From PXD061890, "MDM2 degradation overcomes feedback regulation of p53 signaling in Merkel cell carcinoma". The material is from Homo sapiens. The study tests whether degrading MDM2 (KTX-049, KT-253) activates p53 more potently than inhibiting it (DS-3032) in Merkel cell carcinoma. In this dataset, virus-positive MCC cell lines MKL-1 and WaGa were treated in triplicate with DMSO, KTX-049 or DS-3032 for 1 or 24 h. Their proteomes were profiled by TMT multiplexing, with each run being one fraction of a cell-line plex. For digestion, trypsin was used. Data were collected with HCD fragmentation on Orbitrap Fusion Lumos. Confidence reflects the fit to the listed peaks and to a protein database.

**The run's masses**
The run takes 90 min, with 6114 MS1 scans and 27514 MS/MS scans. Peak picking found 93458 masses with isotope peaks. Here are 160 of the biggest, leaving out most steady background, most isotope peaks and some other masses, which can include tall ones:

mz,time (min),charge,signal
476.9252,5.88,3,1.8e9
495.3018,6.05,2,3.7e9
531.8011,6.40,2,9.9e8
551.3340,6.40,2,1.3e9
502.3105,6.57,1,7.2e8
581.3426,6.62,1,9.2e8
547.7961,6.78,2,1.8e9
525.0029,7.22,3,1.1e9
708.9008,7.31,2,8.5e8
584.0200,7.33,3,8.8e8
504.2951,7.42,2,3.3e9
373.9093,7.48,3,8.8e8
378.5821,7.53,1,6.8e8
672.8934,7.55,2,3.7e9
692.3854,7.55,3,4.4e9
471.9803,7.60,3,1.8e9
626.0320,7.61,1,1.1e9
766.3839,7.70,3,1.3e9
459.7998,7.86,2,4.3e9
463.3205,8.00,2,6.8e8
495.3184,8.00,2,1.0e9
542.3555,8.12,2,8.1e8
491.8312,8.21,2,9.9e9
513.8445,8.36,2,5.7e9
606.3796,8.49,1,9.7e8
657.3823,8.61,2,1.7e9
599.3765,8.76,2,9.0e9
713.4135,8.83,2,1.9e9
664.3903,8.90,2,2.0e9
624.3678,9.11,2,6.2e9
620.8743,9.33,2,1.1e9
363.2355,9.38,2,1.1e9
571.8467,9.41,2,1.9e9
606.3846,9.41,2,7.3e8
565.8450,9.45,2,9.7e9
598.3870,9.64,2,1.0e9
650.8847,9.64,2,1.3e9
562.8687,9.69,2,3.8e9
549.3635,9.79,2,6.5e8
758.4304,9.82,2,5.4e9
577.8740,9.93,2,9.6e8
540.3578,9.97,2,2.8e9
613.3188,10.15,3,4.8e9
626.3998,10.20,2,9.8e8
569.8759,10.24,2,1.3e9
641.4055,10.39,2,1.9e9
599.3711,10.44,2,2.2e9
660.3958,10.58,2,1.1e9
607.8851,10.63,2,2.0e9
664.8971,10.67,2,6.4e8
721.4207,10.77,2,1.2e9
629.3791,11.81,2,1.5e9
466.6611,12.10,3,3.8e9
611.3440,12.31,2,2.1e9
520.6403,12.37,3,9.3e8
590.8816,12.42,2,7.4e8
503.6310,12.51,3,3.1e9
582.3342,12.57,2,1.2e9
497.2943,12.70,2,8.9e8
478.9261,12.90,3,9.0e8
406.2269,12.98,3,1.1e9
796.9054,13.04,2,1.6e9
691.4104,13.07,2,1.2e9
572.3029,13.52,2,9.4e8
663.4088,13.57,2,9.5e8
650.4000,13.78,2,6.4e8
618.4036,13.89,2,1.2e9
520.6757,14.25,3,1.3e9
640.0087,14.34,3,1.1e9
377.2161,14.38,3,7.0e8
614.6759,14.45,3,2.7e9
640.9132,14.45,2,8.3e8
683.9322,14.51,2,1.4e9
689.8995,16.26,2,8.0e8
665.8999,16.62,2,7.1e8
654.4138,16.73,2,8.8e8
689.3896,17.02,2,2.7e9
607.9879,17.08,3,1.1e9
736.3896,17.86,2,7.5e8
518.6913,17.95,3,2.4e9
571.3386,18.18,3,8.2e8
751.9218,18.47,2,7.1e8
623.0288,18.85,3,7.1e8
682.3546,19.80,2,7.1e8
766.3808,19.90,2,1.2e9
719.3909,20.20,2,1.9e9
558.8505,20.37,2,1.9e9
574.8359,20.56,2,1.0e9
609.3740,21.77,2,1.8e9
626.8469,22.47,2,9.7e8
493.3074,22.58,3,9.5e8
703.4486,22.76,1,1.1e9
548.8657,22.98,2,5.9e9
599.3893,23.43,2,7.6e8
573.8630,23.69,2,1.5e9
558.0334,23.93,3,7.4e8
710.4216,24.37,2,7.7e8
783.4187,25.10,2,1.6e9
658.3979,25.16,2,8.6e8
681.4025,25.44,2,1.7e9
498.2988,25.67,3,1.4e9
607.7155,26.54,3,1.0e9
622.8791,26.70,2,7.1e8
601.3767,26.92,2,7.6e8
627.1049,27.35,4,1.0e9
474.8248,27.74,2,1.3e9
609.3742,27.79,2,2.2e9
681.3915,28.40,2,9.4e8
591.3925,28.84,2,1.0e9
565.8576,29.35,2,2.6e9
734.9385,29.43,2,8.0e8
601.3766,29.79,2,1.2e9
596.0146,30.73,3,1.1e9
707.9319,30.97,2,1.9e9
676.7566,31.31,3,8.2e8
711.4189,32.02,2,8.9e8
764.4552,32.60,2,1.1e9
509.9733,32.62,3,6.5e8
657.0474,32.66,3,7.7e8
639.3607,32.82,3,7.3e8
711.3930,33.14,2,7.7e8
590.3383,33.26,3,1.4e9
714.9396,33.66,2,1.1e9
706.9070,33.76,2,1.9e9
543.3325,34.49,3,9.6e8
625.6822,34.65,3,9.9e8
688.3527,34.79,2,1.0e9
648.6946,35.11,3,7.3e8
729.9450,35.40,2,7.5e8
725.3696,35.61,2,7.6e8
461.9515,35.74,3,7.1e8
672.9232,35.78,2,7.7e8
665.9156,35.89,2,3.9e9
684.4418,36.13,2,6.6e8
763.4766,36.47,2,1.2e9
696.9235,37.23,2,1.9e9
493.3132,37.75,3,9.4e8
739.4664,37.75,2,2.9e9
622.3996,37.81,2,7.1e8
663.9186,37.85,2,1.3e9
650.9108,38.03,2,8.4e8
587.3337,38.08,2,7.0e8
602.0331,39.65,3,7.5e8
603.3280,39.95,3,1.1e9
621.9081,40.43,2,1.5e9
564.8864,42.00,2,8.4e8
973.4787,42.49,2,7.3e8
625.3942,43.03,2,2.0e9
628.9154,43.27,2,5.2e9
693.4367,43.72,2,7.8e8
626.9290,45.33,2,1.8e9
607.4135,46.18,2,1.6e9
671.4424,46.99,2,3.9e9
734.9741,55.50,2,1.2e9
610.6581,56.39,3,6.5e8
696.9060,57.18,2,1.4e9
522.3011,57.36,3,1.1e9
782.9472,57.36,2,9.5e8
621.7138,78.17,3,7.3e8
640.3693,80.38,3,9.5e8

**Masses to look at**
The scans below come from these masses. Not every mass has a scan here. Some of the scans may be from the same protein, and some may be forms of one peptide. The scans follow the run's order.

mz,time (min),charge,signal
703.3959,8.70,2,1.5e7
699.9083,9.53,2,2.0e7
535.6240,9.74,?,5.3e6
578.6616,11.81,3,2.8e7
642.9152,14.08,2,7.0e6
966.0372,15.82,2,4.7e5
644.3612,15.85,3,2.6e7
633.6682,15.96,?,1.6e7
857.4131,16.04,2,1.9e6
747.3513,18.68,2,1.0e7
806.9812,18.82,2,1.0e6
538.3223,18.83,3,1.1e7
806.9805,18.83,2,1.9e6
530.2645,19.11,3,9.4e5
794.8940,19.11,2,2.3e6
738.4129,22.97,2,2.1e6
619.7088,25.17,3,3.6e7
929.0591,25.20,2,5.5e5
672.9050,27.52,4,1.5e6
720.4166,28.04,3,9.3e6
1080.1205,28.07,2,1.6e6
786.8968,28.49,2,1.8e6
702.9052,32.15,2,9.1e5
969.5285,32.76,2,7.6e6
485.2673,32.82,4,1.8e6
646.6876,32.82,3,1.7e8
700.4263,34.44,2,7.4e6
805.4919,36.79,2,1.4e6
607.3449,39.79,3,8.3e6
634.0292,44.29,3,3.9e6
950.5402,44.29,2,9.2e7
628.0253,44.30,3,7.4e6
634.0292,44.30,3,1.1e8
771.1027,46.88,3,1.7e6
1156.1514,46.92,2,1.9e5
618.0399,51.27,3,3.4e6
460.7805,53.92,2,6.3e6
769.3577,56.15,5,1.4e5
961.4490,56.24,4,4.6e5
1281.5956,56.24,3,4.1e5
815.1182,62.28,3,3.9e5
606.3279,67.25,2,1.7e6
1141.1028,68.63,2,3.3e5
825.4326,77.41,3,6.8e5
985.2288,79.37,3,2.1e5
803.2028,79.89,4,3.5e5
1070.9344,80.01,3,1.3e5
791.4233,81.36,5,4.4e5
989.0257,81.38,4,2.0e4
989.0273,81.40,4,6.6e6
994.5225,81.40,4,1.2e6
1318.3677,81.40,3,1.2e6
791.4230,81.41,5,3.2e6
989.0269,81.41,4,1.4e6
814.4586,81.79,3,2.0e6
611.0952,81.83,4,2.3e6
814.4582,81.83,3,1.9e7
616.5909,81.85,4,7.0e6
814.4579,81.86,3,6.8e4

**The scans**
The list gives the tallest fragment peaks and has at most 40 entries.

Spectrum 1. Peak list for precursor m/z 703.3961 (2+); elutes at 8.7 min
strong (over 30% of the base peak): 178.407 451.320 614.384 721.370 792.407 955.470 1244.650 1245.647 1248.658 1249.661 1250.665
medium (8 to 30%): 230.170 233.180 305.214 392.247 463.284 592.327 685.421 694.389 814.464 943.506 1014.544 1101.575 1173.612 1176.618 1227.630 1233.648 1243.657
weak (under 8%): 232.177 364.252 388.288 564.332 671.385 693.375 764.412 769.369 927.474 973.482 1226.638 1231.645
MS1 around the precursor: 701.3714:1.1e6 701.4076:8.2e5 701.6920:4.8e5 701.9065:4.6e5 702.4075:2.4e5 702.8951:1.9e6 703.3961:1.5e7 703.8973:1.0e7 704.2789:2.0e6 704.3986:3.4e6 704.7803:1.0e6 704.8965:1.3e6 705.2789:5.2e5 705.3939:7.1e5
Candidates:
1. (tmtpro)-SAEEAYK(tmtpro), probability 0.99
Explained peaks: 792.41 [b5], 721.37 [b4], 451.32 [y1], 955.47 [b6], 614.38 [y2], 685.42 [y3], 592.33 [b3], 392.25 [b1], 814.46 [y4], 305.21 [tag ion], 1014.54 [y6], 463.28 [b2], 943.51 [y5], 694.39 [p-H2O^2+], 693.38 [a4], 927.47 [a6], 564.33 [a3], 364.25 [a1], 764.41 [a5]

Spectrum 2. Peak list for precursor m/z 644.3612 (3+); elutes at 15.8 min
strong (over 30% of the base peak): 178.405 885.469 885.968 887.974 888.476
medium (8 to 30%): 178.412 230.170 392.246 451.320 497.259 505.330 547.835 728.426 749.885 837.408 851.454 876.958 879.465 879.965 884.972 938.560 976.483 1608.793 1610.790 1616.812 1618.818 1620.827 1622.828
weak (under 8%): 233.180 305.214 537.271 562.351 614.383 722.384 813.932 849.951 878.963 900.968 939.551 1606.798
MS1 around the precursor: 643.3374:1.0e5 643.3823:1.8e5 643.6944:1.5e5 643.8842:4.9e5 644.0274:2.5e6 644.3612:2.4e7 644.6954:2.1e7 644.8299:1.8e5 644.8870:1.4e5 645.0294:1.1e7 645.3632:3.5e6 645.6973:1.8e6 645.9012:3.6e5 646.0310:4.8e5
Candidates:
1. (tmtpro)-SLGC(cam)DRPINYK(tmtpro), probability 0.99
Explained peaks: 547.84 [y6^2+], 938.56 [y5], 728.43 [y3], 497.26 [b6^2+], 837.41 [b5], 451.32 [y1], 392.25 [b1], 976.48 [b6-NH3], 505.33 [b2], 614.38 [y2], 305.21 [tag ion], 562.35 [b3], 722.38 [b4], 537.27 [b7-NH3^2+]

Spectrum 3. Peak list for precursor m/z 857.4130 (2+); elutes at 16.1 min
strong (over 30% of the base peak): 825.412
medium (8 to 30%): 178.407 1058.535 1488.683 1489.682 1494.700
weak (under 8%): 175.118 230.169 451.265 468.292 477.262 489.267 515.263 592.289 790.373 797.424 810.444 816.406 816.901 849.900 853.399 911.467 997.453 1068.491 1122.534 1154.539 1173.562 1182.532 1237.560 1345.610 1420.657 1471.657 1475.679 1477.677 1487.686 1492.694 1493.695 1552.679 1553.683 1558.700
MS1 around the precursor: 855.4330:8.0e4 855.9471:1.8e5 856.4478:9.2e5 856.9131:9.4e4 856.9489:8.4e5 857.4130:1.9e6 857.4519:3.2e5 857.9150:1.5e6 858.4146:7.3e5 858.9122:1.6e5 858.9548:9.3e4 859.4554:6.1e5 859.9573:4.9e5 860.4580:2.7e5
Candidates:
1. (tmtpro)-GDDFNGSANPLM(ox)R, probability 0.90
Explained peaks: 825.41 [p-CH4SO^2+], 1058.54 [y10-CH4SO], 592.29 [b3], 1173.56 [y11-CH4SO], 1182.53 [b9], 477.26 [b2], 175.12 [y1], 1068.49 [b8], 468.29 [y4-CH4SO], 1122.53 [y10], 853.40 [b5], 1154.54 [a9], 797.42 [y8-CH4SO], 997.45 [b7], 911.47 [y9-CH4SO], 1237.56 [y11], 515.26 [y4-NH3]

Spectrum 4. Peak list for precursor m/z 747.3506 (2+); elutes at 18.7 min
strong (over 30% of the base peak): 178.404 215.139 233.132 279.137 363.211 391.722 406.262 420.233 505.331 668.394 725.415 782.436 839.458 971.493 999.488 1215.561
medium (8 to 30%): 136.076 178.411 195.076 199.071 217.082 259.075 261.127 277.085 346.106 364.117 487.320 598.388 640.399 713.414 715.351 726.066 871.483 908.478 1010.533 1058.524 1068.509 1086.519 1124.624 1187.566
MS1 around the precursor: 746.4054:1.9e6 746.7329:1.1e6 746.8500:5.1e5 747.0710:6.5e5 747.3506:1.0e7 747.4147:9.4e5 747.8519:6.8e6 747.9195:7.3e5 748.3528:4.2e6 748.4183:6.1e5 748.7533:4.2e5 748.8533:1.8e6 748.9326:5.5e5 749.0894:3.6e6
Candidates:
1. (tmtpro)-TVYGGGC(cam)SEM(ox)L, probability 0.99
Explained peaks: 668.39 [b3], 839.46 [b6], 505.33 [b2], 279.14 [y2], 999.49 [b7], 215.14 [y2-CH4SO], 725.42 [b4], 782.44 [b5], 406.26 [b1], 971.49 [a7], 1215.56 [b9], 259.08 [internal EM(ox)-H2O], 1086.52 [b8], 715.35 [p-CH4SO^2+], 1068.51 [b8-H2O], 1187.57 [a9], 1058.52 [a8], 640.40 [a3], 277.09 [internal EM(ox)], 199.07 [internal SE-H2O], 487.32 [b2-H2O], 136.08 [imm. Y], 217.08 [internal SE], 364.12 [internal SEM(ox)], 261.13 [y2-H2O], 346.11 [internal SEM(ox)-H2O]

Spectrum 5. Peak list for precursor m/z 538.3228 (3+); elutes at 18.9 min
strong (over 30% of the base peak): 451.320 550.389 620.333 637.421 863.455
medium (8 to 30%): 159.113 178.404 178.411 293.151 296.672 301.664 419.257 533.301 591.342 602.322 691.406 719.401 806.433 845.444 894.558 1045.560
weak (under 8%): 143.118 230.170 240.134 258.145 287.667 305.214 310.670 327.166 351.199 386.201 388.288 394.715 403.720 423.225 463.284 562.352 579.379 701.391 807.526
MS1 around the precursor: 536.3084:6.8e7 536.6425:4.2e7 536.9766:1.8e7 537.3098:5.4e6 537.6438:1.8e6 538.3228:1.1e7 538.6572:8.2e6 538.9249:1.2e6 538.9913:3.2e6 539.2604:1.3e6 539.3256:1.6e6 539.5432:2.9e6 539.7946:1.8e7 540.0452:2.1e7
Candidates:
1. (tmtpro)-NNSVSGLSVK(tmtpro), probability 0.99
Explained peaks: 451.32 [y1], 637.42 [y3], 620.33 [b3], 863.46 [b6], 550.39 [y2], 533.30 [b2], 719.40 [b4], 602.32 [b3-H2O], 806.43 [b5], 894.56 [y6], 419.26 [b1], 1045.56 [b8-H2O], 691.41 [a4], 845.44 [b6-H2O], 305.21 [tag ion], 807.53 [y5], 258.15 [internal SGL], 701.39 [b4-H2O], 240.13 [internal SGL-H2O]

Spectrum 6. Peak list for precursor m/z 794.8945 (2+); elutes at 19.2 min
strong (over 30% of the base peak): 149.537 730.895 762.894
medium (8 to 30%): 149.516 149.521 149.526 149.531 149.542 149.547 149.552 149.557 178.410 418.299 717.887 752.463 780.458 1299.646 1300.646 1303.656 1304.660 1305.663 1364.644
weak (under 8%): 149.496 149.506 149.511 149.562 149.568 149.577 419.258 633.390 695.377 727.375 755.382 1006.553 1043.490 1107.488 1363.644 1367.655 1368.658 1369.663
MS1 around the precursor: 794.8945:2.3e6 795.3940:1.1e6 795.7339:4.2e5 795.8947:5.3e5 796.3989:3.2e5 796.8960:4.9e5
Candidates:
1. (tmtpro)-LTNFPEM(ox)M(ox)NR, probability 0.90
Explained peaks: 762.89 [p-CH4SO^2+], 780.46 [b4], 418.30 [b1], 752.46 [a4], 633.39 [b3], 1006.55 [b6], 1107.49 [y9-CH4SO]

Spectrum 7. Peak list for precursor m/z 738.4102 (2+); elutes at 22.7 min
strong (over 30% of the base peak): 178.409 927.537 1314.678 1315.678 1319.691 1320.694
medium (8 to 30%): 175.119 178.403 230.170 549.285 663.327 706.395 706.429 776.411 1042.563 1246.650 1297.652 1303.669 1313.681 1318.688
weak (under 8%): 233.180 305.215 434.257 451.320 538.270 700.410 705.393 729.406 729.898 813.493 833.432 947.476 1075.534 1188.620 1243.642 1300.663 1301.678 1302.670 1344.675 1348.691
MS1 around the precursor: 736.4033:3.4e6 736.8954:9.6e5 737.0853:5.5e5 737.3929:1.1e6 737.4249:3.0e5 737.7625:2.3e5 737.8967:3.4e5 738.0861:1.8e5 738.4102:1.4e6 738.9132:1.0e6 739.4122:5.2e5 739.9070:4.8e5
Candidates:
1. (tmtpro)-EDNIGNQLLR, probability 0.99
Explained peaks: 927.54 [y8], 175.12 [y1], 1042.56 [y9], 663.33 [b3], 549.29 [b2], 776.41 [b4], 305.22 [tag ion], 729.90 [p-NH3^2+], 1075.53 [b7], 434.26 [b1], 700.41 [y6], 947.48 [b6], 1188.62 [b8], 729.41 [p-H2O^2+], 833.43 [b5], 813.49 [y7]

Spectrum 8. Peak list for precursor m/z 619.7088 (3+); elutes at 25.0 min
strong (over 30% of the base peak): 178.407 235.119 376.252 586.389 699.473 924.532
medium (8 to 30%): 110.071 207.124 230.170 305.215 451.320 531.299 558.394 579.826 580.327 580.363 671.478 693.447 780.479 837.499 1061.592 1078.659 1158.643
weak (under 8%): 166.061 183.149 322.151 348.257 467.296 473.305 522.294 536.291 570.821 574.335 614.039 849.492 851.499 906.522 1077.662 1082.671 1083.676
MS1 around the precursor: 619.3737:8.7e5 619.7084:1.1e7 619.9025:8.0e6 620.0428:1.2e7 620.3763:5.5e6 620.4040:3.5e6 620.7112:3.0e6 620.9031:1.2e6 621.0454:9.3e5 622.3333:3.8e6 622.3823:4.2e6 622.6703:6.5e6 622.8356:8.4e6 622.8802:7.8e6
Candidates:
1. (tmtpro)-APIIPHSGSIEK(tmtpro), probability 0.99
Explained peaks: 699.47 [b4], 586.39 [b3], 376.25 [b1], 235.12 [internal PH], 924.53 [y6], 580.36 [y2], 837.50 [y5], 451.32 [y1], 207.12 [internal PH-CO], 580.33 [y8^2+ 13C], 579.83 [y8^2+], 1158.64 [y8], 558.39 [a3], 110.07 [imm. H], 671.48 [a4], 693.45 [y3], 780.48 [y4], 1061.59 [y7], 531.30 [y7^2+], 305.22 [tag ion], 614.04 [p-NH3^3+], 906.52 [y6-H2O], 473.31 [b2], 570.82 [y8-H2O^2+], 467.30 [b6^2+], 348.26 [a1], 322.15 [internal PHS], 522.29 [y7-H2O^2+]

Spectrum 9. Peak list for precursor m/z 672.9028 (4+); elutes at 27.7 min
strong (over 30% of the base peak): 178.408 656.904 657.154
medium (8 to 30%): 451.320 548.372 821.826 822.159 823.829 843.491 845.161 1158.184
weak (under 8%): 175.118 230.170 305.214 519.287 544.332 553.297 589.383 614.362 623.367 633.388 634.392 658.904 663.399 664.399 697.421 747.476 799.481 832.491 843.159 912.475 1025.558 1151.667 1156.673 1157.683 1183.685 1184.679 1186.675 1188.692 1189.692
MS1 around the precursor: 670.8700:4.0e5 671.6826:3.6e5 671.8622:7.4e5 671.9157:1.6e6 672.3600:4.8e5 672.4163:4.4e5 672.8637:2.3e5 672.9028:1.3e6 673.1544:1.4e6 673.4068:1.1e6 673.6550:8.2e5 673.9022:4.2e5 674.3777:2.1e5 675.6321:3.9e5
Candidates:
1. (tmtpro)-STLGPK(tmtpro)GM(ox)DK(tmtpro)ILLSSGR, probability 0.90
Explained peaks: 657.15 [p-CH4SO^4+ 13C], 656.90 [p-CH4SO^4+], 589.38 [y8^2+], 305.21 [tag ion], 614.36 [y6-H2O], 519.29 [y5], 663.40 [b4], 175.12 [y1]

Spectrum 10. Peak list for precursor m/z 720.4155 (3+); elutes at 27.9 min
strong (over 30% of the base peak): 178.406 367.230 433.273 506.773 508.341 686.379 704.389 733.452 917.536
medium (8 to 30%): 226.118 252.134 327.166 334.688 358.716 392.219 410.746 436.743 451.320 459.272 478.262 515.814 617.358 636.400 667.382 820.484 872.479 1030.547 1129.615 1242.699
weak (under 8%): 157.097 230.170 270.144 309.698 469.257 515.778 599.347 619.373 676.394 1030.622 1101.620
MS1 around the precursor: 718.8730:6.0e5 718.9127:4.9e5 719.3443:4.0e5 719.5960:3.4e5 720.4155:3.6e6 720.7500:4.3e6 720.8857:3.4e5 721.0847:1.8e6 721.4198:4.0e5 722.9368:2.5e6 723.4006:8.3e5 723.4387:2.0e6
Candidates:
1. (tmtpro)-GAPSSPATGVLPSPQGK(tmtpro), probability 0.99
Explained peaks: 917.54 [y6], 704.39 [b5], 367.23 [y4^2+], 733.45 [y4], 508.34 [y2], 433.27 [b2], 686.38 [b5-H2O], 252.13 [internal PAT-H2O], 1030.55 [b9], 1129.62 [b10], 617.36 [b4], 820.48 [y5], 872.48 [b7], 451.32 [y1], 636.40 [y3], 1242.70 [b11], 226.12 [internal PQ], 459.27 [y6^2+], 358.72 [y4-NH3^2+], 327.17 [internal PATG], 515.81 [y7^2+], 410.75 [y5^2+], 599.35 [b4-H2O], 1030.62 [y7], 270.14 [internal PAT], 1101.62 [a10], 676.39 [a5], 157.10 [internal GV], 619.37 [y3-NH3]

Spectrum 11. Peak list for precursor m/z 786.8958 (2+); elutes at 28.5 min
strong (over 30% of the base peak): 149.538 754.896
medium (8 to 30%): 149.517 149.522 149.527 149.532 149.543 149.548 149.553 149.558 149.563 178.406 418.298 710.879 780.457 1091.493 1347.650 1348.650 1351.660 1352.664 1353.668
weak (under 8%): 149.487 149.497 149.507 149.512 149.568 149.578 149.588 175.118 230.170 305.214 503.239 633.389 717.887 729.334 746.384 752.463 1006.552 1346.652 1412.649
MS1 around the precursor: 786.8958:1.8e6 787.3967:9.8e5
Against scan 6, this peptide measures about 16.00 Da lighter. Recurring here: scan 6's b1, b3, b4 and b6.
Candidates:
1. (tmtpro)-LTNFPEMM(ox)NR, probability 0.55
2. (tmtpro)-LTNFPEM(ox)MNR, probability 0.35
Too few site-determining ions to place the modification firmly.
Explained peaks (first sequence): 754.90 [p-CH4SO^2+], 780.46 [b4], 1091.49 [y9-CH4SO], 418.30 [b1], 633.39 [b3], 175.12 [y1], 503.24 [y4-CH4SO], 752.46 [a4], 729.33 [y6-CH4SO], 1006.55 [b6], 305.21 [tag ion]

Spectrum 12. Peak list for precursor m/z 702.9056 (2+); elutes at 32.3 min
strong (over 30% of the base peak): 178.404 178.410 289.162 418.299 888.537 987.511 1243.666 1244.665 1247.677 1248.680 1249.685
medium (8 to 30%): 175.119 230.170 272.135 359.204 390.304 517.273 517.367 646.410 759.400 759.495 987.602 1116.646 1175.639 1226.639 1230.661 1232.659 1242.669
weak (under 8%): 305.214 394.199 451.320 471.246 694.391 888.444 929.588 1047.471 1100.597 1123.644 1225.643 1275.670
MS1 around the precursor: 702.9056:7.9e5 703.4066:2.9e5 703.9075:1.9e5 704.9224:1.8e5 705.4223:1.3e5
Candidates:
1. (tmtpro)-IVELEVENR, probability 0.99
Explained peaks: 289.16 [y2], 987.51 [y8], 888.54 [b5], 418.30 [b1], 759.40 [y6], 517.27 [y4], 646.41 [b3], 175.12 [y1], 759.50 [b4], 1116.65 [b7], 390.30 [a1], 517.37 [b2], 272.14 [y2-NH3], 987.60 [b6], 888.44 [y7], 694.39 [p-NH3^2+], 305.21 [tag ion], 471.25 [internal VELE]

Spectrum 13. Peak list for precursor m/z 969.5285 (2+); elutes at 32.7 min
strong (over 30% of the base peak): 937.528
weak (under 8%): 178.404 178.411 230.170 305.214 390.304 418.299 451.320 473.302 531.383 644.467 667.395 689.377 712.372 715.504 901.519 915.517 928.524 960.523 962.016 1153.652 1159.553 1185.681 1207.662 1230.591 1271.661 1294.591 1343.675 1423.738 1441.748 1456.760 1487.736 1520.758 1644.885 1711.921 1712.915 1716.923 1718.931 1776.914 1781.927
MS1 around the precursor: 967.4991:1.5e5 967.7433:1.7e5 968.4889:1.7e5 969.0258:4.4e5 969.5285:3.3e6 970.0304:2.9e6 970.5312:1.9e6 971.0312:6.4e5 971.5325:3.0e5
Candidates:
1. (tmtpro)-ILIANTGM(ox)DTDK(tmtpro), carrying a sodium ion in place of a proton (+21.982 Da) at an undetermined site, probability 0.90
Explained peaks: 937.53 [p-CH4SO^2+], 1423.74 [b11-CH4SO], 418.30 [b1], 1207.66 [b9-CH4SO], 451.32 [y1], 531.38 [b2], 1456.76 [y11-CH4SO], 1230.59 [y9-CH4SO], 644.47 [b3], 667.40 [y3], 960.52 [p-H2O^2+], 1487.74 [b11], 1343.68 [y10-CH4SO], 305.21 [tag ion], 390.30 [a1], 1520.76 [y11], 1271.66 [b9], 715.50 [b4], 1159.55 [y8-CH4SO], 1294.59 [y9]

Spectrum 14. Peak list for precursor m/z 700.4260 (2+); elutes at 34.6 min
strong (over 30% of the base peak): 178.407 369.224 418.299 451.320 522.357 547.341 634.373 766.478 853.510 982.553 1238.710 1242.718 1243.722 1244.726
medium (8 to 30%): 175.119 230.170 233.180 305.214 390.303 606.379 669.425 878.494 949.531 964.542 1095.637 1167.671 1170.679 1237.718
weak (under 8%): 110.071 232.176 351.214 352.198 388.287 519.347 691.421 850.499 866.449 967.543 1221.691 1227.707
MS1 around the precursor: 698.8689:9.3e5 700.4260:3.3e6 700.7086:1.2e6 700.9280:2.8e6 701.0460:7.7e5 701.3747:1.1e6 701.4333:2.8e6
Candidates:
1. (tmtpro)-IESPFAK(tmtpro), probability 0.90
Explained peaks: 766.48 [y4], 634.37 [b3], 547.34 [b2], 451.32 [y1], 418.30 [b1], 982.55 [y6], 853.51 [y5], 522.36 [y2], 305.21 [tag ion], 390.30 [a1], 878.49 [b5], 949.53 [b6], 964.54 [y6-H2O], 606.38 [a3], 669.43 [y3], 850.50 [a5], 691.42 [p-H2O^2+], 519.35 [a2]

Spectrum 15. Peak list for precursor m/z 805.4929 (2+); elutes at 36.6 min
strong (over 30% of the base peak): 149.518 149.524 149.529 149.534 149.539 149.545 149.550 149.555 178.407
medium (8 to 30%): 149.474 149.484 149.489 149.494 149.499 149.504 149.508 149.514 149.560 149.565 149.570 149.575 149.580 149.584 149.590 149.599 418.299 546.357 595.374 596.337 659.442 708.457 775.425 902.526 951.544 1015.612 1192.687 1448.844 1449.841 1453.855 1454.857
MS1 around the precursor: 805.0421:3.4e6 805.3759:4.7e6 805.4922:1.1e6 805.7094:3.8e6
Candidates:
1. (tmtpro)-LQINELSGK(tmtpro), probability 0.90
Explained peaks: 418.30 [b1], 595.37 [y3], 546.36 [b2], 902.53 [b5], 951.54 [y6], 1192.69 [y8], 1015.61 [b6], 708.46 [y4], 659.44 [b3]

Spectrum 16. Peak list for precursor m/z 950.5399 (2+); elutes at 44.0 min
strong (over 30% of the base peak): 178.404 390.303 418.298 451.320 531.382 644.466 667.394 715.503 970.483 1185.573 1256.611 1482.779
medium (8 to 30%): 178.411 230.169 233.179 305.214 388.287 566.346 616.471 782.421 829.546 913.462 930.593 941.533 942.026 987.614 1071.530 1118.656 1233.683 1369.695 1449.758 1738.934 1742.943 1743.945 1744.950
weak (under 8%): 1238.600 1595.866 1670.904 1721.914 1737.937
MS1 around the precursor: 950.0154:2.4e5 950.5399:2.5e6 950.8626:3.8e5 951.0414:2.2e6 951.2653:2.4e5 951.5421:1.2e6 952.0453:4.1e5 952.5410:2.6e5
Against scan 13, this peptide measures about 37.98 Da lighter. Shared peaks include that scan's b1, b2, b3, b4, y1 and y3. Moved by the same mass: scan 13's b9 to 1233.68, b11 to 1449.76, y9 to 1256.61, y11 to 1482.78.
Candidates:
1. (tmtpro)-ILIANTGMDTDK(tmtpro), probability 0.99
Explained peaks: 418.30 [b1], 531.38 [b2], 644.47 [b3], 451.32 [y1], 1256.61 [y9], 667.39 [y3], 715.50 [b4], 1185.57 [y8], 970.48 [y6], 390.30 [a1], 1482.78 [y11], 1071.53 [y7], 305.21 [tag ion], 1369.70 [y10], 829.55 [b5], 1233.68 [b9], 1449.76 [b11], 782.42 [y4], 942.03 [p-NH3^2+], 930.59 [b6], 566.35 [y2], 941.53 [p-H2O^2+], 913.46 [y5], 616.47 [a3], 987.61 [b7], 1118.66 [b8], 1238.60 [y9-H2O]

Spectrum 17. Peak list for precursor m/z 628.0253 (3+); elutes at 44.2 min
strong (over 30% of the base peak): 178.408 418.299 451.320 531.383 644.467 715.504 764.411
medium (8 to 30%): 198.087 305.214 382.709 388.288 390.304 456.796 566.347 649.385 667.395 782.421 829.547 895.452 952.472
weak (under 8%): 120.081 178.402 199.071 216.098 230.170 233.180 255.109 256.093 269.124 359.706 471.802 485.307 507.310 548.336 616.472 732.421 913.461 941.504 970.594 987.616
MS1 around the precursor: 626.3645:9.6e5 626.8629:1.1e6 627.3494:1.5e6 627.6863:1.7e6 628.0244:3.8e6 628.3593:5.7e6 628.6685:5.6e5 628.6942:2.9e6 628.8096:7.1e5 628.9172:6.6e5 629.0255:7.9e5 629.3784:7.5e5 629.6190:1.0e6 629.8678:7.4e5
Compared with scan 16, the neutral mass is about 18.01 Da lighter. The peaks in common include that scan's b3, b4, b5, y1, y2, y3, y4 and y5.
Candidates:
1. (tmtpro)-ILIANT(-h2o)GMDTDK(tmtpro), probability 0.65
2. (tmtpro)-ILIANTGMD(-h2o)TDK(tmtpro), probability 0.25
Too few site-determining ions to place the modification firmly.
Explained peaks (first sequence): 531.38 [b2], 644.47 [b3], 418.30 [b1], 715.50 [b4], 451.32 [y1], 764.41 [y4-H2O], 305.21 [tag ion], 829.55 [b5], 566.35 [y2], 782.42 [y4], 382.71 [y4-H2O^2+], 667.40 [y3], 390.30 [a1], 952.47 [y6-H2O], 895.45 [y5-H2O], 649.39 [y3-H2O], 198.09 [internal NT(-h2o)], 616.47 [a3], 255.11 [internal NT(-h2o)G], 269.12 [internal ANT(-h2o)], 548.34 [y2-H2O], 913.46 [y5]

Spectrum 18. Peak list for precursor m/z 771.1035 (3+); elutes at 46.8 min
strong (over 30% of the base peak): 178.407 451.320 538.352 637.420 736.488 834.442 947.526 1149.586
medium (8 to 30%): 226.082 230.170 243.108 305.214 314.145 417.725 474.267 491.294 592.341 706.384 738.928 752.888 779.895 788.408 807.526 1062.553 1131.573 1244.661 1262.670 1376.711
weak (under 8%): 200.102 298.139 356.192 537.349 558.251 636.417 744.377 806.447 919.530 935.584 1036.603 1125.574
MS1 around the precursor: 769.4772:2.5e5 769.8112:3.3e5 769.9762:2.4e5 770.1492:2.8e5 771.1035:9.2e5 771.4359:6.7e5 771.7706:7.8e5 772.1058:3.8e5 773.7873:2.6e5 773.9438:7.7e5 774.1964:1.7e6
Candidates:
1. (tmtpro)-WTNQLN(deam)SLNQAVVSK(tmtpro), probability 0.99
Explained peaks: 637.42 [y3], 538.35 [y2], 834.44 [b4], 947.53 [b5], 736.49 [y4], 451.32 [y1], 1149.59 [b7], 491.29 [b1], 807.53 [y5], 706.38 [b3], 1062.55 [b6], 592.34 [b2], 1262.67 [b8], 243.11 [internal NQ], 1131.57 [b7-H2O], 314.15 [internal NQA], 1376.71 [b9], 305.21 [tag ion], 1244.66 [b8-H2O], 806.45 [a4], 919.53 [a5], 356.19 [internal NQL], 200.10 [internal QA], 935.58 [y6]

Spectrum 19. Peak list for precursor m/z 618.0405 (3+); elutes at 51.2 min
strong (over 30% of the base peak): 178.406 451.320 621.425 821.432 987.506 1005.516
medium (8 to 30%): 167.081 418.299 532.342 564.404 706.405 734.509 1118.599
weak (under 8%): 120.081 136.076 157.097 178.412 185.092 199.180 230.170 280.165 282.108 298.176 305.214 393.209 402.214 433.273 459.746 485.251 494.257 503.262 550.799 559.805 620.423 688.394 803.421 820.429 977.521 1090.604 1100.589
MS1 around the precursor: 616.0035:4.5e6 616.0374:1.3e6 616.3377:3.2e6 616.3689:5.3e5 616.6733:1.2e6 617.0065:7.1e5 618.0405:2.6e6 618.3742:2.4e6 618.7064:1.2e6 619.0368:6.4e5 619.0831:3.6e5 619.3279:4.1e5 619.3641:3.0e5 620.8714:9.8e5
Candidates:
1. (tmtpro)-LNSSDPSLIGLK(tmtpro), probability 0.99
Explained peaks: 821.43 [b5], 621.43 [y3], 451.32 [y1], 987.51 [b7-H2O], 1005.52 [b7], 734.51 [y4], 564.40 [y2], 1118.60 [b8], 167.08 [internal PS-H2O], 706.41 [b4], 532.34 [b2], 418.30 [b1], 280.17 [internal PSL-H2O], 185.09 [internal PS], 305.21 [tag ion], 157.10 [internal PS-CO], 803.42 [b5-H2O], 1100.59 [b8-H2O], 1090.60 [a8], 688.39 [b4-H2O], 977.52 [a7], 298.18 [internal PSL]

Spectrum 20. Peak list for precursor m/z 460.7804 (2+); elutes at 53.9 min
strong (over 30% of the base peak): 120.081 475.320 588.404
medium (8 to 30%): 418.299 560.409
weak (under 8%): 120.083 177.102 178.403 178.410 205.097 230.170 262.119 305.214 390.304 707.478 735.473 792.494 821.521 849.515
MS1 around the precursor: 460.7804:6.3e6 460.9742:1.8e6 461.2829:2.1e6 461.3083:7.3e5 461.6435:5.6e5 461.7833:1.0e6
Candidates: no peptide assigned

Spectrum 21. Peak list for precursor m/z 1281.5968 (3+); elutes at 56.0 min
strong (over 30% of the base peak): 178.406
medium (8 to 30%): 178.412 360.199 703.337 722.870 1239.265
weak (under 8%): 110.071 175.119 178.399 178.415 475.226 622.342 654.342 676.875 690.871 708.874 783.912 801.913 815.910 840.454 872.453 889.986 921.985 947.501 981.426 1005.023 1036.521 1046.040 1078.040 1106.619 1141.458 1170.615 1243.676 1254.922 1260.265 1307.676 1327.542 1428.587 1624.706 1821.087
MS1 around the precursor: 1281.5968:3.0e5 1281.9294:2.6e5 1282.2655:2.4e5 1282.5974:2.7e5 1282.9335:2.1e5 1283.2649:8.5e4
Candidates:
1. (tmtpro)-SM(ox)LLNYQHHWIVDNM(ox)PVTWC(cam)YDVEDGQR, probability 0.99
Explained peaks: 360.20 [y3], 703.34 [y6], 722.87 [b9^2+], 1624.71 [y13], 872.45 [b11^2+], 654.34 [b8^2+], 815.91 [b10^2+], 1170.62 [b7], 110.07 [imm. H], 1327.54 [y10], 1106.62 [b7-CH4SO], 1141.46 [y9], 175.12 [y1], 1428.59 [y11], 475.23 [y4], 921.99 [b12^2+], 981.43 [y8], 1307.68 [b8], 1036.52 [b14^2+], 1260.27 [p-CH4SO^3+], 1243.68 [b8-CH4SO]

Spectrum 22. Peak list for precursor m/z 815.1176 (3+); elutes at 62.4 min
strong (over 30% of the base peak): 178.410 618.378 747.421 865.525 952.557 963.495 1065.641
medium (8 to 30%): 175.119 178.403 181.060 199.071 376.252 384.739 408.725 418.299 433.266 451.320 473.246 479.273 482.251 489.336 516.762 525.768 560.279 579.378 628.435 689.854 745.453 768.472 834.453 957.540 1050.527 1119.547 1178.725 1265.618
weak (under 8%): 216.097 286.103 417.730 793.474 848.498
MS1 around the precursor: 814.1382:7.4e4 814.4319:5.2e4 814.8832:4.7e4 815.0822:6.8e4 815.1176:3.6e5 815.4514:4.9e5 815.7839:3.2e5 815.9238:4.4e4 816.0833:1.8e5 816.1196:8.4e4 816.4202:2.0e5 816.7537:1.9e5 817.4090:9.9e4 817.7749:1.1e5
Candidates:
1. (tmtpro)-ALEESESSQLISPPLAQAIR, probability 0.99
Explained peaks: 952.56 [y9], 865.53 [y8], 1065.64 [y10], 747.42 [b4], 963.50 [b6], 618.38 [b3], 834.45 [b5], 433.27 [y8^2+], 768.47 [y7], 489.34 [b2], 1178.73 [y11], 1050.53 [b7], 1265.62 [b9], 1119.55 [b8-H2O], 384.74 [y7^2+], 376.25 [b1], 175.12 [y1], 216.10 [internal SQ], 848.50 [y8-NH3]

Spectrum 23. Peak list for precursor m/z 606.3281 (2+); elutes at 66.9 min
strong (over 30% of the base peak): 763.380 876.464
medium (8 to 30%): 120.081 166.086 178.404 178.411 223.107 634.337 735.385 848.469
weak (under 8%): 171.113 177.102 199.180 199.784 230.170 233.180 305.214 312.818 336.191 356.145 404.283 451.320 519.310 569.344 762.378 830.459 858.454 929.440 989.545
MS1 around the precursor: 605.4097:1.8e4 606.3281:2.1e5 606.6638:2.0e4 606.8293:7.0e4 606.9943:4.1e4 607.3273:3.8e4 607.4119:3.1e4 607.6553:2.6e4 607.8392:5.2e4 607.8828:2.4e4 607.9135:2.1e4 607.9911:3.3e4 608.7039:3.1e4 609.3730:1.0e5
Candidates:
1. (tmtpro)-VDDEILGF, probability 0.99
Explained peaks: 763.38 [b4], 876.46 [b5], 634.34 [b3], 120.08 [imm. F], 166.09 [y1], 848.47 [a5], 223.11 [y2], 735.39 [a4], 519.31 [b2], 404.28 [b1], 858.45 [b5-H2O], 305.21 [tag ion], 336.19 [y3], 171.11 [internal LG], 989.55 [b6]

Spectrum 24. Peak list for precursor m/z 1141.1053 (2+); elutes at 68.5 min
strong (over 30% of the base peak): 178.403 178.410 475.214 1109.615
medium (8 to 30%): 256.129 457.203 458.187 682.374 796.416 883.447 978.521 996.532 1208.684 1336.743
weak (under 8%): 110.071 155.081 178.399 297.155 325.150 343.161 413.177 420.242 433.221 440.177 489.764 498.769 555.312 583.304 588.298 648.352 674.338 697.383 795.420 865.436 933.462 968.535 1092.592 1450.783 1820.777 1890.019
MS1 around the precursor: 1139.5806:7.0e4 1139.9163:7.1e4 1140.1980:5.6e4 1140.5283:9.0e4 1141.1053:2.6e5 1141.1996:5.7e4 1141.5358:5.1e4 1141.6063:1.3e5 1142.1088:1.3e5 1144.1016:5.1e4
Candidates:
1. (tmtpro)-DYVNSLLVQGGVGSLPGTSN, probability 0.99
Explained peaks: 475.21 [y5], 1109.62 [b7], 996.53 [b6], 1208.68 [b8], 458.19 [y5-NH3], 682.37 [b3], 796.42 [b4], 883.45 [b5], 1336.74 [b9], 256.13 [internal PGT], 978.52 [b6-H2O], 457.20 [y5-H2O], 555.31 [a2], 588.30 [y6], 968.54 [a6], 343.16 [internal PGTS], 420.24 [b1], 583.30 [b2], 155.08 [internal PG], 865.44 [b5-H2O], 1450.78 [b11], 1092.59 [b7-NH3]

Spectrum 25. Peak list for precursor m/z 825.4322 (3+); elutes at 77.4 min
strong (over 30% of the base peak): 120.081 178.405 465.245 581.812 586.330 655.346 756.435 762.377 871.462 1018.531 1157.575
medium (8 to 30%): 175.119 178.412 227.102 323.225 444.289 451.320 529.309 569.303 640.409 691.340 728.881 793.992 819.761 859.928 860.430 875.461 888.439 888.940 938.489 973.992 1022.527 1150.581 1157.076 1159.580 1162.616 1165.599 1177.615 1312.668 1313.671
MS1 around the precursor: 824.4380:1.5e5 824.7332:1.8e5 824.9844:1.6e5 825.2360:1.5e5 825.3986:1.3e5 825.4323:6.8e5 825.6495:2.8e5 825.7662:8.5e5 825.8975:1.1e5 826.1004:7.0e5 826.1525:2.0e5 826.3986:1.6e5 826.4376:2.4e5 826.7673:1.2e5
Candidates:
1. (tmtpro)-RPVFNEDFFFDGLGPASVR, probability 0.99
Explained peaks: 756.44 [y8], 581.81 [b7^2+], 120.08 [imm. F], 655.35 [b8^2+], 871.46 [y9], 586.33 [y6], 1018.53 [y10], 860.43 [b11^2+ 13C], 859.93 [b11^2+], 1313.67 [y12 13C], 1312.67 [y12], 888.94 [b12^2+ 13C], 1162.62 [b7], 728.88 [b9^2+], 175.12 [y1], 1165.60 [y11], 888.44 [b12^2+], 819.76 [p-NH3^3+], 529.31 [y5], 640.41 [b3-NH3], 569.30 [y6-NH3], 1150.58 [b18^2+]

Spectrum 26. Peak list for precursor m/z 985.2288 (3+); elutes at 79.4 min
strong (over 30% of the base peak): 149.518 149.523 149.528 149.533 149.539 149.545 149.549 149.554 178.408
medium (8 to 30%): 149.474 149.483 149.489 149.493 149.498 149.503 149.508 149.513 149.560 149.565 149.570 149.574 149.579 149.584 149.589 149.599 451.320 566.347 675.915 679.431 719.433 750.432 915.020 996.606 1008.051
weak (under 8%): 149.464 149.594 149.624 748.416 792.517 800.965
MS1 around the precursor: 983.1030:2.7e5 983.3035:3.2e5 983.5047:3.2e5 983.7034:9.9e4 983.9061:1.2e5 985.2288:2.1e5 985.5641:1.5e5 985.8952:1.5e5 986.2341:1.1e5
Candidates:
1. (tmtpro)-K(tmtpro)LGGSLADSYLDEGFLLDK(tmtpro), probability 0.90
Explained peaks: 451.32 [y1], 915.02 [b12^2+], 679.43 [y3], 566.35 [y2], 719.43 [b9^2+], 675.92 [b8^2+], 1008.05 [b14^2+], 996.61 [y6], 800.97 [b10^2+], 792.52 [y4]

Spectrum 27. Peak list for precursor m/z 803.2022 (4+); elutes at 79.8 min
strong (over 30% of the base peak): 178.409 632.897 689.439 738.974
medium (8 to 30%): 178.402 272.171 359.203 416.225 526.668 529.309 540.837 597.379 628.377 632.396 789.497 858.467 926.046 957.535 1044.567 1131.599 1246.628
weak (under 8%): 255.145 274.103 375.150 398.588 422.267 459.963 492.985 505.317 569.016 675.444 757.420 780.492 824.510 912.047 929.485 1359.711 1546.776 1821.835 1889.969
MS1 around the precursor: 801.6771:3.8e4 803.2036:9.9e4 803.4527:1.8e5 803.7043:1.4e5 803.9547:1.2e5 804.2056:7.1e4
Candidates:
1. (tmtpro)-K(tmtpro)GGGTALAIVTSGELDSSVTEVLGSPR, probability 0.99
Explained peaks: 632.90 [b8^2+], 689.44 [b9^2+], 738.97 [b10^2+], 858.47 [y8], 597.38 [b7^2+], 1246.63 [y12], 416.23 [y4], 540.84 [b6^2+], 1131.60 [y11], 926.05 [b14^2+], 789.50 [b11^2+], 957.54 [y9], 1044.57 [y10], 359.20 [y3], 529.31 [y5], 272.17 [y2], 628.38 [y6], 757.42 [y7], 1359.71 [y13], 255.15 [y2-NH3], 780.49 [b11-H2O^2+], 274.10 [internal SGE], 375.15 [internal TSGE], 505.32 [b5^2+]

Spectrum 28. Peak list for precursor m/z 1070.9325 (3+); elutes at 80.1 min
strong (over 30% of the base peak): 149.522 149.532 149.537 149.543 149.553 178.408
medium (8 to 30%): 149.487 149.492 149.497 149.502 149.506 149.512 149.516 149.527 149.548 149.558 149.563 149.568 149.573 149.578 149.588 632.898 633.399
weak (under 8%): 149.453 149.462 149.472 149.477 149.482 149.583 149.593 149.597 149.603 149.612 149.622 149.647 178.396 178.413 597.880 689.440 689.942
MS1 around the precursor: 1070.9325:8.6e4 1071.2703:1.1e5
Candidates:
1. (tmtpro)-K(tmtpro)GGGTALAIVTSGELDSSVTEVLGSPR with an M+1 precursor, probability 0.35
Explained peaks: 633.40 [b8^2+ 13C], 632.90 [b8^2+], 689.94 [b9^2+ 13C], 689.44 [b9^2+]

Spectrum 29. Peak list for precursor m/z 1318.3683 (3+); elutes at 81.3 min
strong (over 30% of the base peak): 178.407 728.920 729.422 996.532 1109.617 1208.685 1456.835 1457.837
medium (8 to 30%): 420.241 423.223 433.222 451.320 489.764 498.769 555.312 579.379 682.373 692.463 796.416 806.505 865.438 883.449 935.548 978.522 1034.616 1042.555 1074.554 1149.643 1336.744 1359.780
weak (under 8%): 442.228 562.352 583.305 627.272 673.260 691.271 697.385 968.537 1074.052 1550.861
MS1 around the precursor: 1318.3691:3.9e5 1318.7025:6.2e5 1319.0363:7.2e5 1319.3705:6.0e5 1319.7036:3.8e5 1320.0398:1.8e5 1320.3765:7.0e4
Against scan 24, the neutral mass is about 1671.89 Da heavier. Shared peaks include scan 24's b2, b3, b4, b5, b6, b7, b8 and b9.
Candidates:
1. (tmtpro)-DYVNSLLVQGGVGSLPGTSNSM(ox)PPLDVENIQK(tmtpro), probability 0.99
Explained peaks: 1109.62 [b7], 1457.84 [y10 13C], 729.42 [y10^2+ 13C], 1208.69 [b8], 1456.84 [y10], 996.53 [b6], 728.92 [y10^2+], 579.38 [y2], 451.32 [y1], 883.45 [b5], 682.37 [b3], 806.51 [y4], 1336.74 [b9], 796.42 [b4], 1034.62 [y6], 1074.55 [y17^2+ 13C], 978.52 [b6-H2O], 935.55 [y5], 555.31 [a2], 423.22 [internal PPLD], 865.44 [b5-H2O], 692.46 [y3], 420.24 [b1], 1149.64 [y7], 1359.78 [y9], 583.31 [b2], 968.54 [a6], 1074.05 [y17^2+], 562.35 [y2-NH3]

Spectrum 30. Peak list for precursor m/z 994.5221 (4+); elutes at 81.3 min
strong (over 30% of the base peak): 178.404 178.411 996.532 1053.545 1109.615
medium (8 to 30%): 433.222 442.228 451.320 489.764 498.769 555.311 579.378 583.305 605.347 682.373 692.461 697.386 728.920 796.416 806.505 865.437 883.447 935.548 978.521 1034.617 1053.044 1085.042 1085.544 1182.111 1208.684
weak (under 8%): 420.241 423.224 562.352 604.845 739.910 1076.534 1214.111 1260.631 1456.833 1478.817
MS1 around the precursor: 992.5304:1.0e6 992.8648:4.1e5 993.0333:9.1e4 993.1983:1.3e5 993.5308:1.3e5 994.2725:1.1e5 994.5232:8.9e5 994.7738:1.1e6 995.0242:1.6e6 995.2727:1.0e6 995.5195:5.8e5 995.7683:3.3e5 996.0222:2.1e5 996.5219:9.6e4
Against scan 29, this peptide measures about 21.98 Da heavier. The peaks in common include scan 29's b7, b8, y1, y2, y3, y4, y5 and y6. Moved by the same mass, divided by the ion's charge: that scan's y10 to 1478.82, y10^2+ to 739.91, y17^2+ to 1085.04.
Candidates:
1. (tmtpro)-DYVNSLLVQGGVGSLPGTSNSM(ox)PPLDVENIQK(tmtpro) with a sodium ion in place of a proton (+21.982 Da); the site is not settled, probability 0.65
2. (tmtpro)-DYVNSLLVQGGVGSLP(ox)GTSNSMPPLDVENIQK(tmtpro) with a sodium ion in place of a proton (+21.982 Da); the site is not settled, probability 0.25
Too few site-determining ions to place the modification firmly.
Explained peaks (first sequence): 996.53 [b6], 1109.62 [b7], 1053.55 [y17-CH4SO^2+ 13C], 883.45 [b5], 579.38 [y2], 451.32 [y1], 1085.54 [y17^2+ 13C], 1208.68 [b8], 555.31 [a2], 865.44 [b5-H2O], 1053.04 [y17-CH4SO^2+], 1085.04 [y17^2+], 682.37 [b3], 796.42 [b4], 978.52 [b6-H2O], 583.31 [b2], 806.51 [y4], 692.46 [y3], 935.55 [y5], 1034.62 [y6], 420.24 [b1], 739.91 [y10^2+], 562.35 [y2-NH3], 1076.53 [y17-NH3^2+], 1478.82 [y10]

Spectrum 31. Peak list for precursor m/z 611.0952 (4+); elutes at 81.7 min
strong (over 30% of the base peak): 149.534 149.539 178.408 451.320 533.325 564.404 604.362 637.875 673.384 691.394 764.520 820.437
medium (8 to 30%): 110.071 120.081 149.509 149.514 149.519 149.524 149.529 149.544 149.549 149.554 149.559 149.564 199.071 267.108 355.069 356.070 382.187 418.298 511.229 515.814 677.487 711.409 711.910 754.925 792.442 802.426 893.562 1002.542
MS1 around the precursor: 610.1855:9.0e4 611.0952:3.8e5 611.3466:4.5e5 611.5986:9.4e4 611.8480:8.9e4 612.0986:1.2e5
Candidates:
1. (tmtpro)-IDASELSFPFHESILK(tmtpro), probability 0.99
Explained peaks: 820.44 [b5], 451.32 [y1], 564.40 [y2], 533.33 [b2], 604.36 [b3], 673.38 [b4-H2O], 764.52 [y4], 691.39 [b4], 637.88 [y8^2+], 893.56 [y5], 120.08 [imm. F], 515.81 [y6^2+], 418.30 [b1], 110.07 [imm. H], 754.93 [y10^2+], 1002.54 [b7-H2O], 511.23 [internal PFHE], 711.91 [y9^2+ 13C], 677.49 [y3], 267.11 [internal HE], 802.43 [b5-H2O], 382.19 [internal PFH], 711.41 [y9^2+], 792.44 [a5]

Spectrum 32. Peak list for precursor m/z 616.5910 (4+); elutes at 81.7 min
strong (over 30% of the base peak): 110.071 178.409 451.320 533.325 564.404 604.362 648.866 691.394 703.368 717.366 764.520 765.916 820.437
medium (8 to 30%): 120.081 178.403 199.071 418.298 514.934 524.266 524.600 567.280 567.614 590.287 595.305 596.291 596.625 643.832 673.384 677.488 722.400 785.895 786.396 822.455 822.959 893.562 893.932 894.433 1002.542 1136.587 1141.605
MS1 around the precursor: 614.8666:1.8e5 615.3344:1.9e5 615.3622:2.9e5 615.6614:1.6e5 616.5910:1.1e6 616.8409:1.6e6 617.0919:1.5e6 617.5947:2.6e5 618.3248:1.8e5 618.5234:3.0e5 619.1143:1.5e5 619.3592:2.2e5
Candidates: unknown

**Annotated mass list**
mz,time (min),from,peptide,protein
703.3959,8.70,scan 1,(tmtpro)-SAEEAYK(tmtpro),NKRF
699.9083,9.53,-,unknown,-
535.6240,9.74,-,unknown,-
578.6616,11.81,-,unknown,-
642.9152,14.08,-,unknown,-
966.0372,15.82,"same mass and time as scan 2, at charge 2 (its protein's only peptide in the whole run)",(tmtpro)-SLGC(cam)DRPINYK(tmtpro),PTGR3 (rests on one peptide)
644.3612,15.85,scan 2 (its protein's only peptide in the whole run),(tmtpro)-SLGC(cam)DRPINYK(tmtpro),PTGR3 (rests on one peptide)
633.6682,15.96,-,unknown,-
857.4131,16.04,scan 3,(tmtpro)-GDDFNGSANPLM(ox)R,MTCL3
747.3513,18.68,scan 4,(tmtpro)-TVYGGGC(cam)SEM(ox)L,CCT2
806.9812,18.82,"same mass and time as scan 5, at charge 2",(tmtpro)-NNSVSGLSVK(tmtpro),DDX20
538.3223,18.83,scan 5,(tmtpro)-NNSVSGLSVK(tmtpro),DDX20
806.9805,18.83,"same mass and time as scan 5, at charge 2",(tmtpro)-NNSVSGLSVK(tmtpro),DDX20
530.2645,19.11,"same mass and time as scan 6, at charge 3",(tmtpro)-LTNFPEM(ox)M(ox)NR,COPS2
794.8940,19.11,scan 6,(tmtpro)-LTNFPEM(ox)M(ox)NR,COPS2
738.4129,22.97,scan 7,(tmtpro)-EDNIGNQLLR,NKRF
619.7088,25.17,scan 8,(tmtpro)-APIIPHSGSIEK(tmtpro),ZNF830
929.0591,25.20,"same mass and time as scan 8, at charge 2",(tmtpro)-APIIPHSGSIEK(tmtpro),ZNF830
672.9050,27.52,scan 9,(tmtpro)-STLGPK(tmtpro)GM(ox)DK(tmtpro)ILLSSGR,CCT2
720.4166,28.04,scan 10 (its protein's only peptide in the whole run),(tmtpro)-GAPSSPATGVLPSPQGK(tmtpro),NUP188 (rests on one peptide)
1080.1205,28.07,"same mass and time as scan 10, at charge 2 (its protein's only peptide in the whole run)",(tmtpro)-GAPSSPATGVLPSPQGK(tmtpro),NUP188 (rests on one peptide)
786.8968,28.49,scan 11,(tmtpro)-LTNFPEMM(ox)NR (site uncertain),COPS2
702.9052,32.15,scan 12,(tmtpro)-IVELEVENR,MTCL3 (or a close relative)
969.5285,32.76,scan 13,(tmtpro)-ILIANTGM(ox)DTDK(tmtpro) with a sodium ion in place of a proton (+21.982 Da); the site is not settled,CCT2
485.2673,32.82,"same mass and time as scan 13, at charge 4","(tmtpro)-ILIANTGM(ox)DTDK(tmtpro) and a sodium ion in place of a proton (+21.982 Da), position not fixed by the fragments",CCT2
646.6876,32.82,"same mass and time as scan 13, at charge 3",(tmtpro)-ILIANTGM(ox)DTDK(tmtpro) + a sodium ion in place of a proton (+21.982 Da) (site open),CCT2
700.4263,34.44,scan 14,(tmtpro)-IESPFAK(tmtpro),ZNF830
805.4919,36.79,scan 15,(tmtpro)-LQINELSGK(tmtpro),MTCL3
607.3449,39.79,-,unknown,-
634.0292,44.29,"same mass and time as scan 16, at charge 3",(tmtpro)-ILIANTGMDTDK(tmtpro),CCT2
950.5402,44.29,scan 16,(tmtpro)-ILIANTGMDTDK(tmtpro),CCT2
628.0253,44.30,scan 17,(tmtpro)-ILIANT(-h2o)GMDTDK(tmtpro) (site uncertain),CCT2
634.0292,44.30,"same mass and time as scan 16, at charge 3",(tmtpro)-ILIANTGMDTDK(tmtpro),CCT2
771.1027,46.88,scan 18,(tmtpro)-WTNQLN(deam)SLNQAVVSK(tmtpro),COPS2
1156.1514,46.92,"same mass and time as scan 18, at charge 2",(tmtpro)-WTNQLN(deam)SLNQAVVSK(tmtpro),COPS2
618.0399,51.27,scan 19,(tmtpro)-LNSSDPSLIGLK(tmtpro),DDX20
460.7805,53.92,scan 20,unknown,-
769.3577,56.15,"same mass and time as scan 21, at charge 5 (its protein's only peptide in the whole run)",(tmtpro)-SM(ox)LLNYQHHWIVDNM(ox)PVTWC(cam)YDVEDGQR,TM9SF2 (rests on one peptide)
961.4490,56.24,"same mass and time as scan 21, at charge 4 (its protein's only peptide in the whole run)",(tmtpro)-SM(ox)LLNYQHHWIVDNM(ox)PVTWC(cam)YDVEDGQR,TM9SF2 (rests on one peptide)
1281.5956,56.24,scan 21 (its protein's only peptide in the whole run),(tmtpro)-SM(ox)LLNYQHHWIVDNM(ox)PVTWC(cam)YDVEDGQR,TM9SF2 (rests on one peptide)
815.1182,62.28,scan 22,(tmtpro)-ALEESESSQLISPPLAQAIR,TMPO
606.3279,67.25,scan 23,(tmtpro)-VDDEILGF,TMPO
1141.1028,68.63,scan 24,(tmtpro)-DYVNSLLVQGGVGSLPGTSN,TMPO
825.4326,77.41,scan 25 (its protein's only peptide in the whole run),(tmtpro)-RPVFNEDFFFDGLGPASVR,C2CD4C (rests on one peptide)
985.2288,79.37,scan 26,(tmtpro)-K(tmtpro)LGGSLADSYLDEGFLLDK(tmtpro),CCT2
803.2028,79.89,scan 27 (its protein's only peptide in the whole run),(tmtpro)-K(tmtpro)GGGTALAIVTSGELDSSVTEVLGSPR,SP4 (rests on one peptide)
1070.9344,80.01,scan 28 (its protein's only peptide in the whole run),(tmtpro)-K(tmtpro)GGGTALAIVTSGELDSSVTEVLGSPR with an M+1 precursor (only a guess),"SP4, if the peptide is right (rests on one peptide)"
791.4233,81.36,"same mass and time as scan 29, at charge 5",(tmtpro)-DYVNSLLVQGGVGSLPGTSNSM(ox)PPLDVENIQK(tmtpro),TMPO
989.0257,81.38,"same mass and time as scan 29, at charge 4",(tmtpro)-DYVNSLLVQGGVGSLPGTSNSM(ox)PPLDVENIQK(tmtpro),TMPO
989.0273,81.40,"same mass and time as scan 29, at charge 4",(tmtpro)-DYVNSLLVQGGVGSLPGTSNSM(ox)PPLDVENIQK(tmtpro),TMPO
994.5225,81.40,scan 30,(tmtpro)-DYVNSLLVQGGVGSLPGTSNSM(ox)PPLDVENIQK(tmtpro) + a sodium ion in place of a proton (+21.982 Da) (site open) (site uncertain),TMPO
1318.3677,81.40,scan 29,(tmtpro)-DYVNSLLVQGGVGSLPGTSNSM(ox)PPLDVENIQK(tmtpro),TMPO
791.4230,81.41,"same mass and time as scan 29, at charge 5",(tmtpro)-DYVNSLLVQGGVGSLPGTSNSM(ox)PPLDVENIQK(tmtpro),TMPO
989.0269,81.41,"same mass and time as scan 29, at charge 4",(tmtpro)-DYVNSLLVQGGVGSLPGTSNSM(ox)PPLDVENIQK(tmtpro),TMPO
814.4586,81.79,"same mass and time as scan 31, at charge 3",(tmtpro)-IDASELSFPFHESILK(tmtpro),TMPO
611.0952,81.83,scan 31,(tmtpro)-IDASELSFPFHESILK(tmtpro),TMPO
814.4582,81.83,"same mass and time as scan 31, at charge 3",(tmtpro)-IDASELSFPFHESILK(tmtpro),TMPO
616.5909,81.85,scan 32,unknown,-
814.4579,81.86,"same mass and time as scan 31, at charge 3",(tmtpro)-IDASELSFPFHESILK(tmtpro),TMPO

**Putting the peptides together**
- Scans 1 and 7: 2 peptides of NF-kappa-B-repressing factor (NKRF, O15226). These scans cover residues 540-546 and 551-560 of its 690 residues.
- Scans 3, 12 and 15: 3 peptides of Microtubule cross-linking factor 3 (MTCL3, Q5TF21). These scans cover residues 605-613, 624-636 and 710-718 of its 947 residues. 1 of the peptides could also come from a close relative.
- Scans 4, 9, 13, 16, 17 and 26: 4 peptides of T-complex protein 1 subunit beta (CCT2, P78371). These scans cover residues 41-57, 204-222, 237-248 and 406-416 of its 535 residues.
- Scans 5 and 19: 2 peptides of Probable ATP-dependent RNA helicase DDX20 (DDX20, Q9UHI6). These scans cover residues 266-277 and 498-507 of its 824 residues.
- Scans 6, 11 and 18: 2 peptides of COP9 signalosome complex subunit 2 (COPS2, P61201). These scans cover residues 82-91 and 427-441 of its 443 residues.
- Scans 8 and 14: 2 peptides of Zinc finger protein 830 (ZNF830, Q96NB3). These scans cover residues 38-44 and 217-228 of its 372 residues.
- Scans 22, 23, 24, 29, 30 and 31: 5 peptides of Lamina-associated polypeptide 2, isoform alpha (TMPO, P42166). These scans cover residues 359-410, 485-500 and 536-543 of its 694 residues.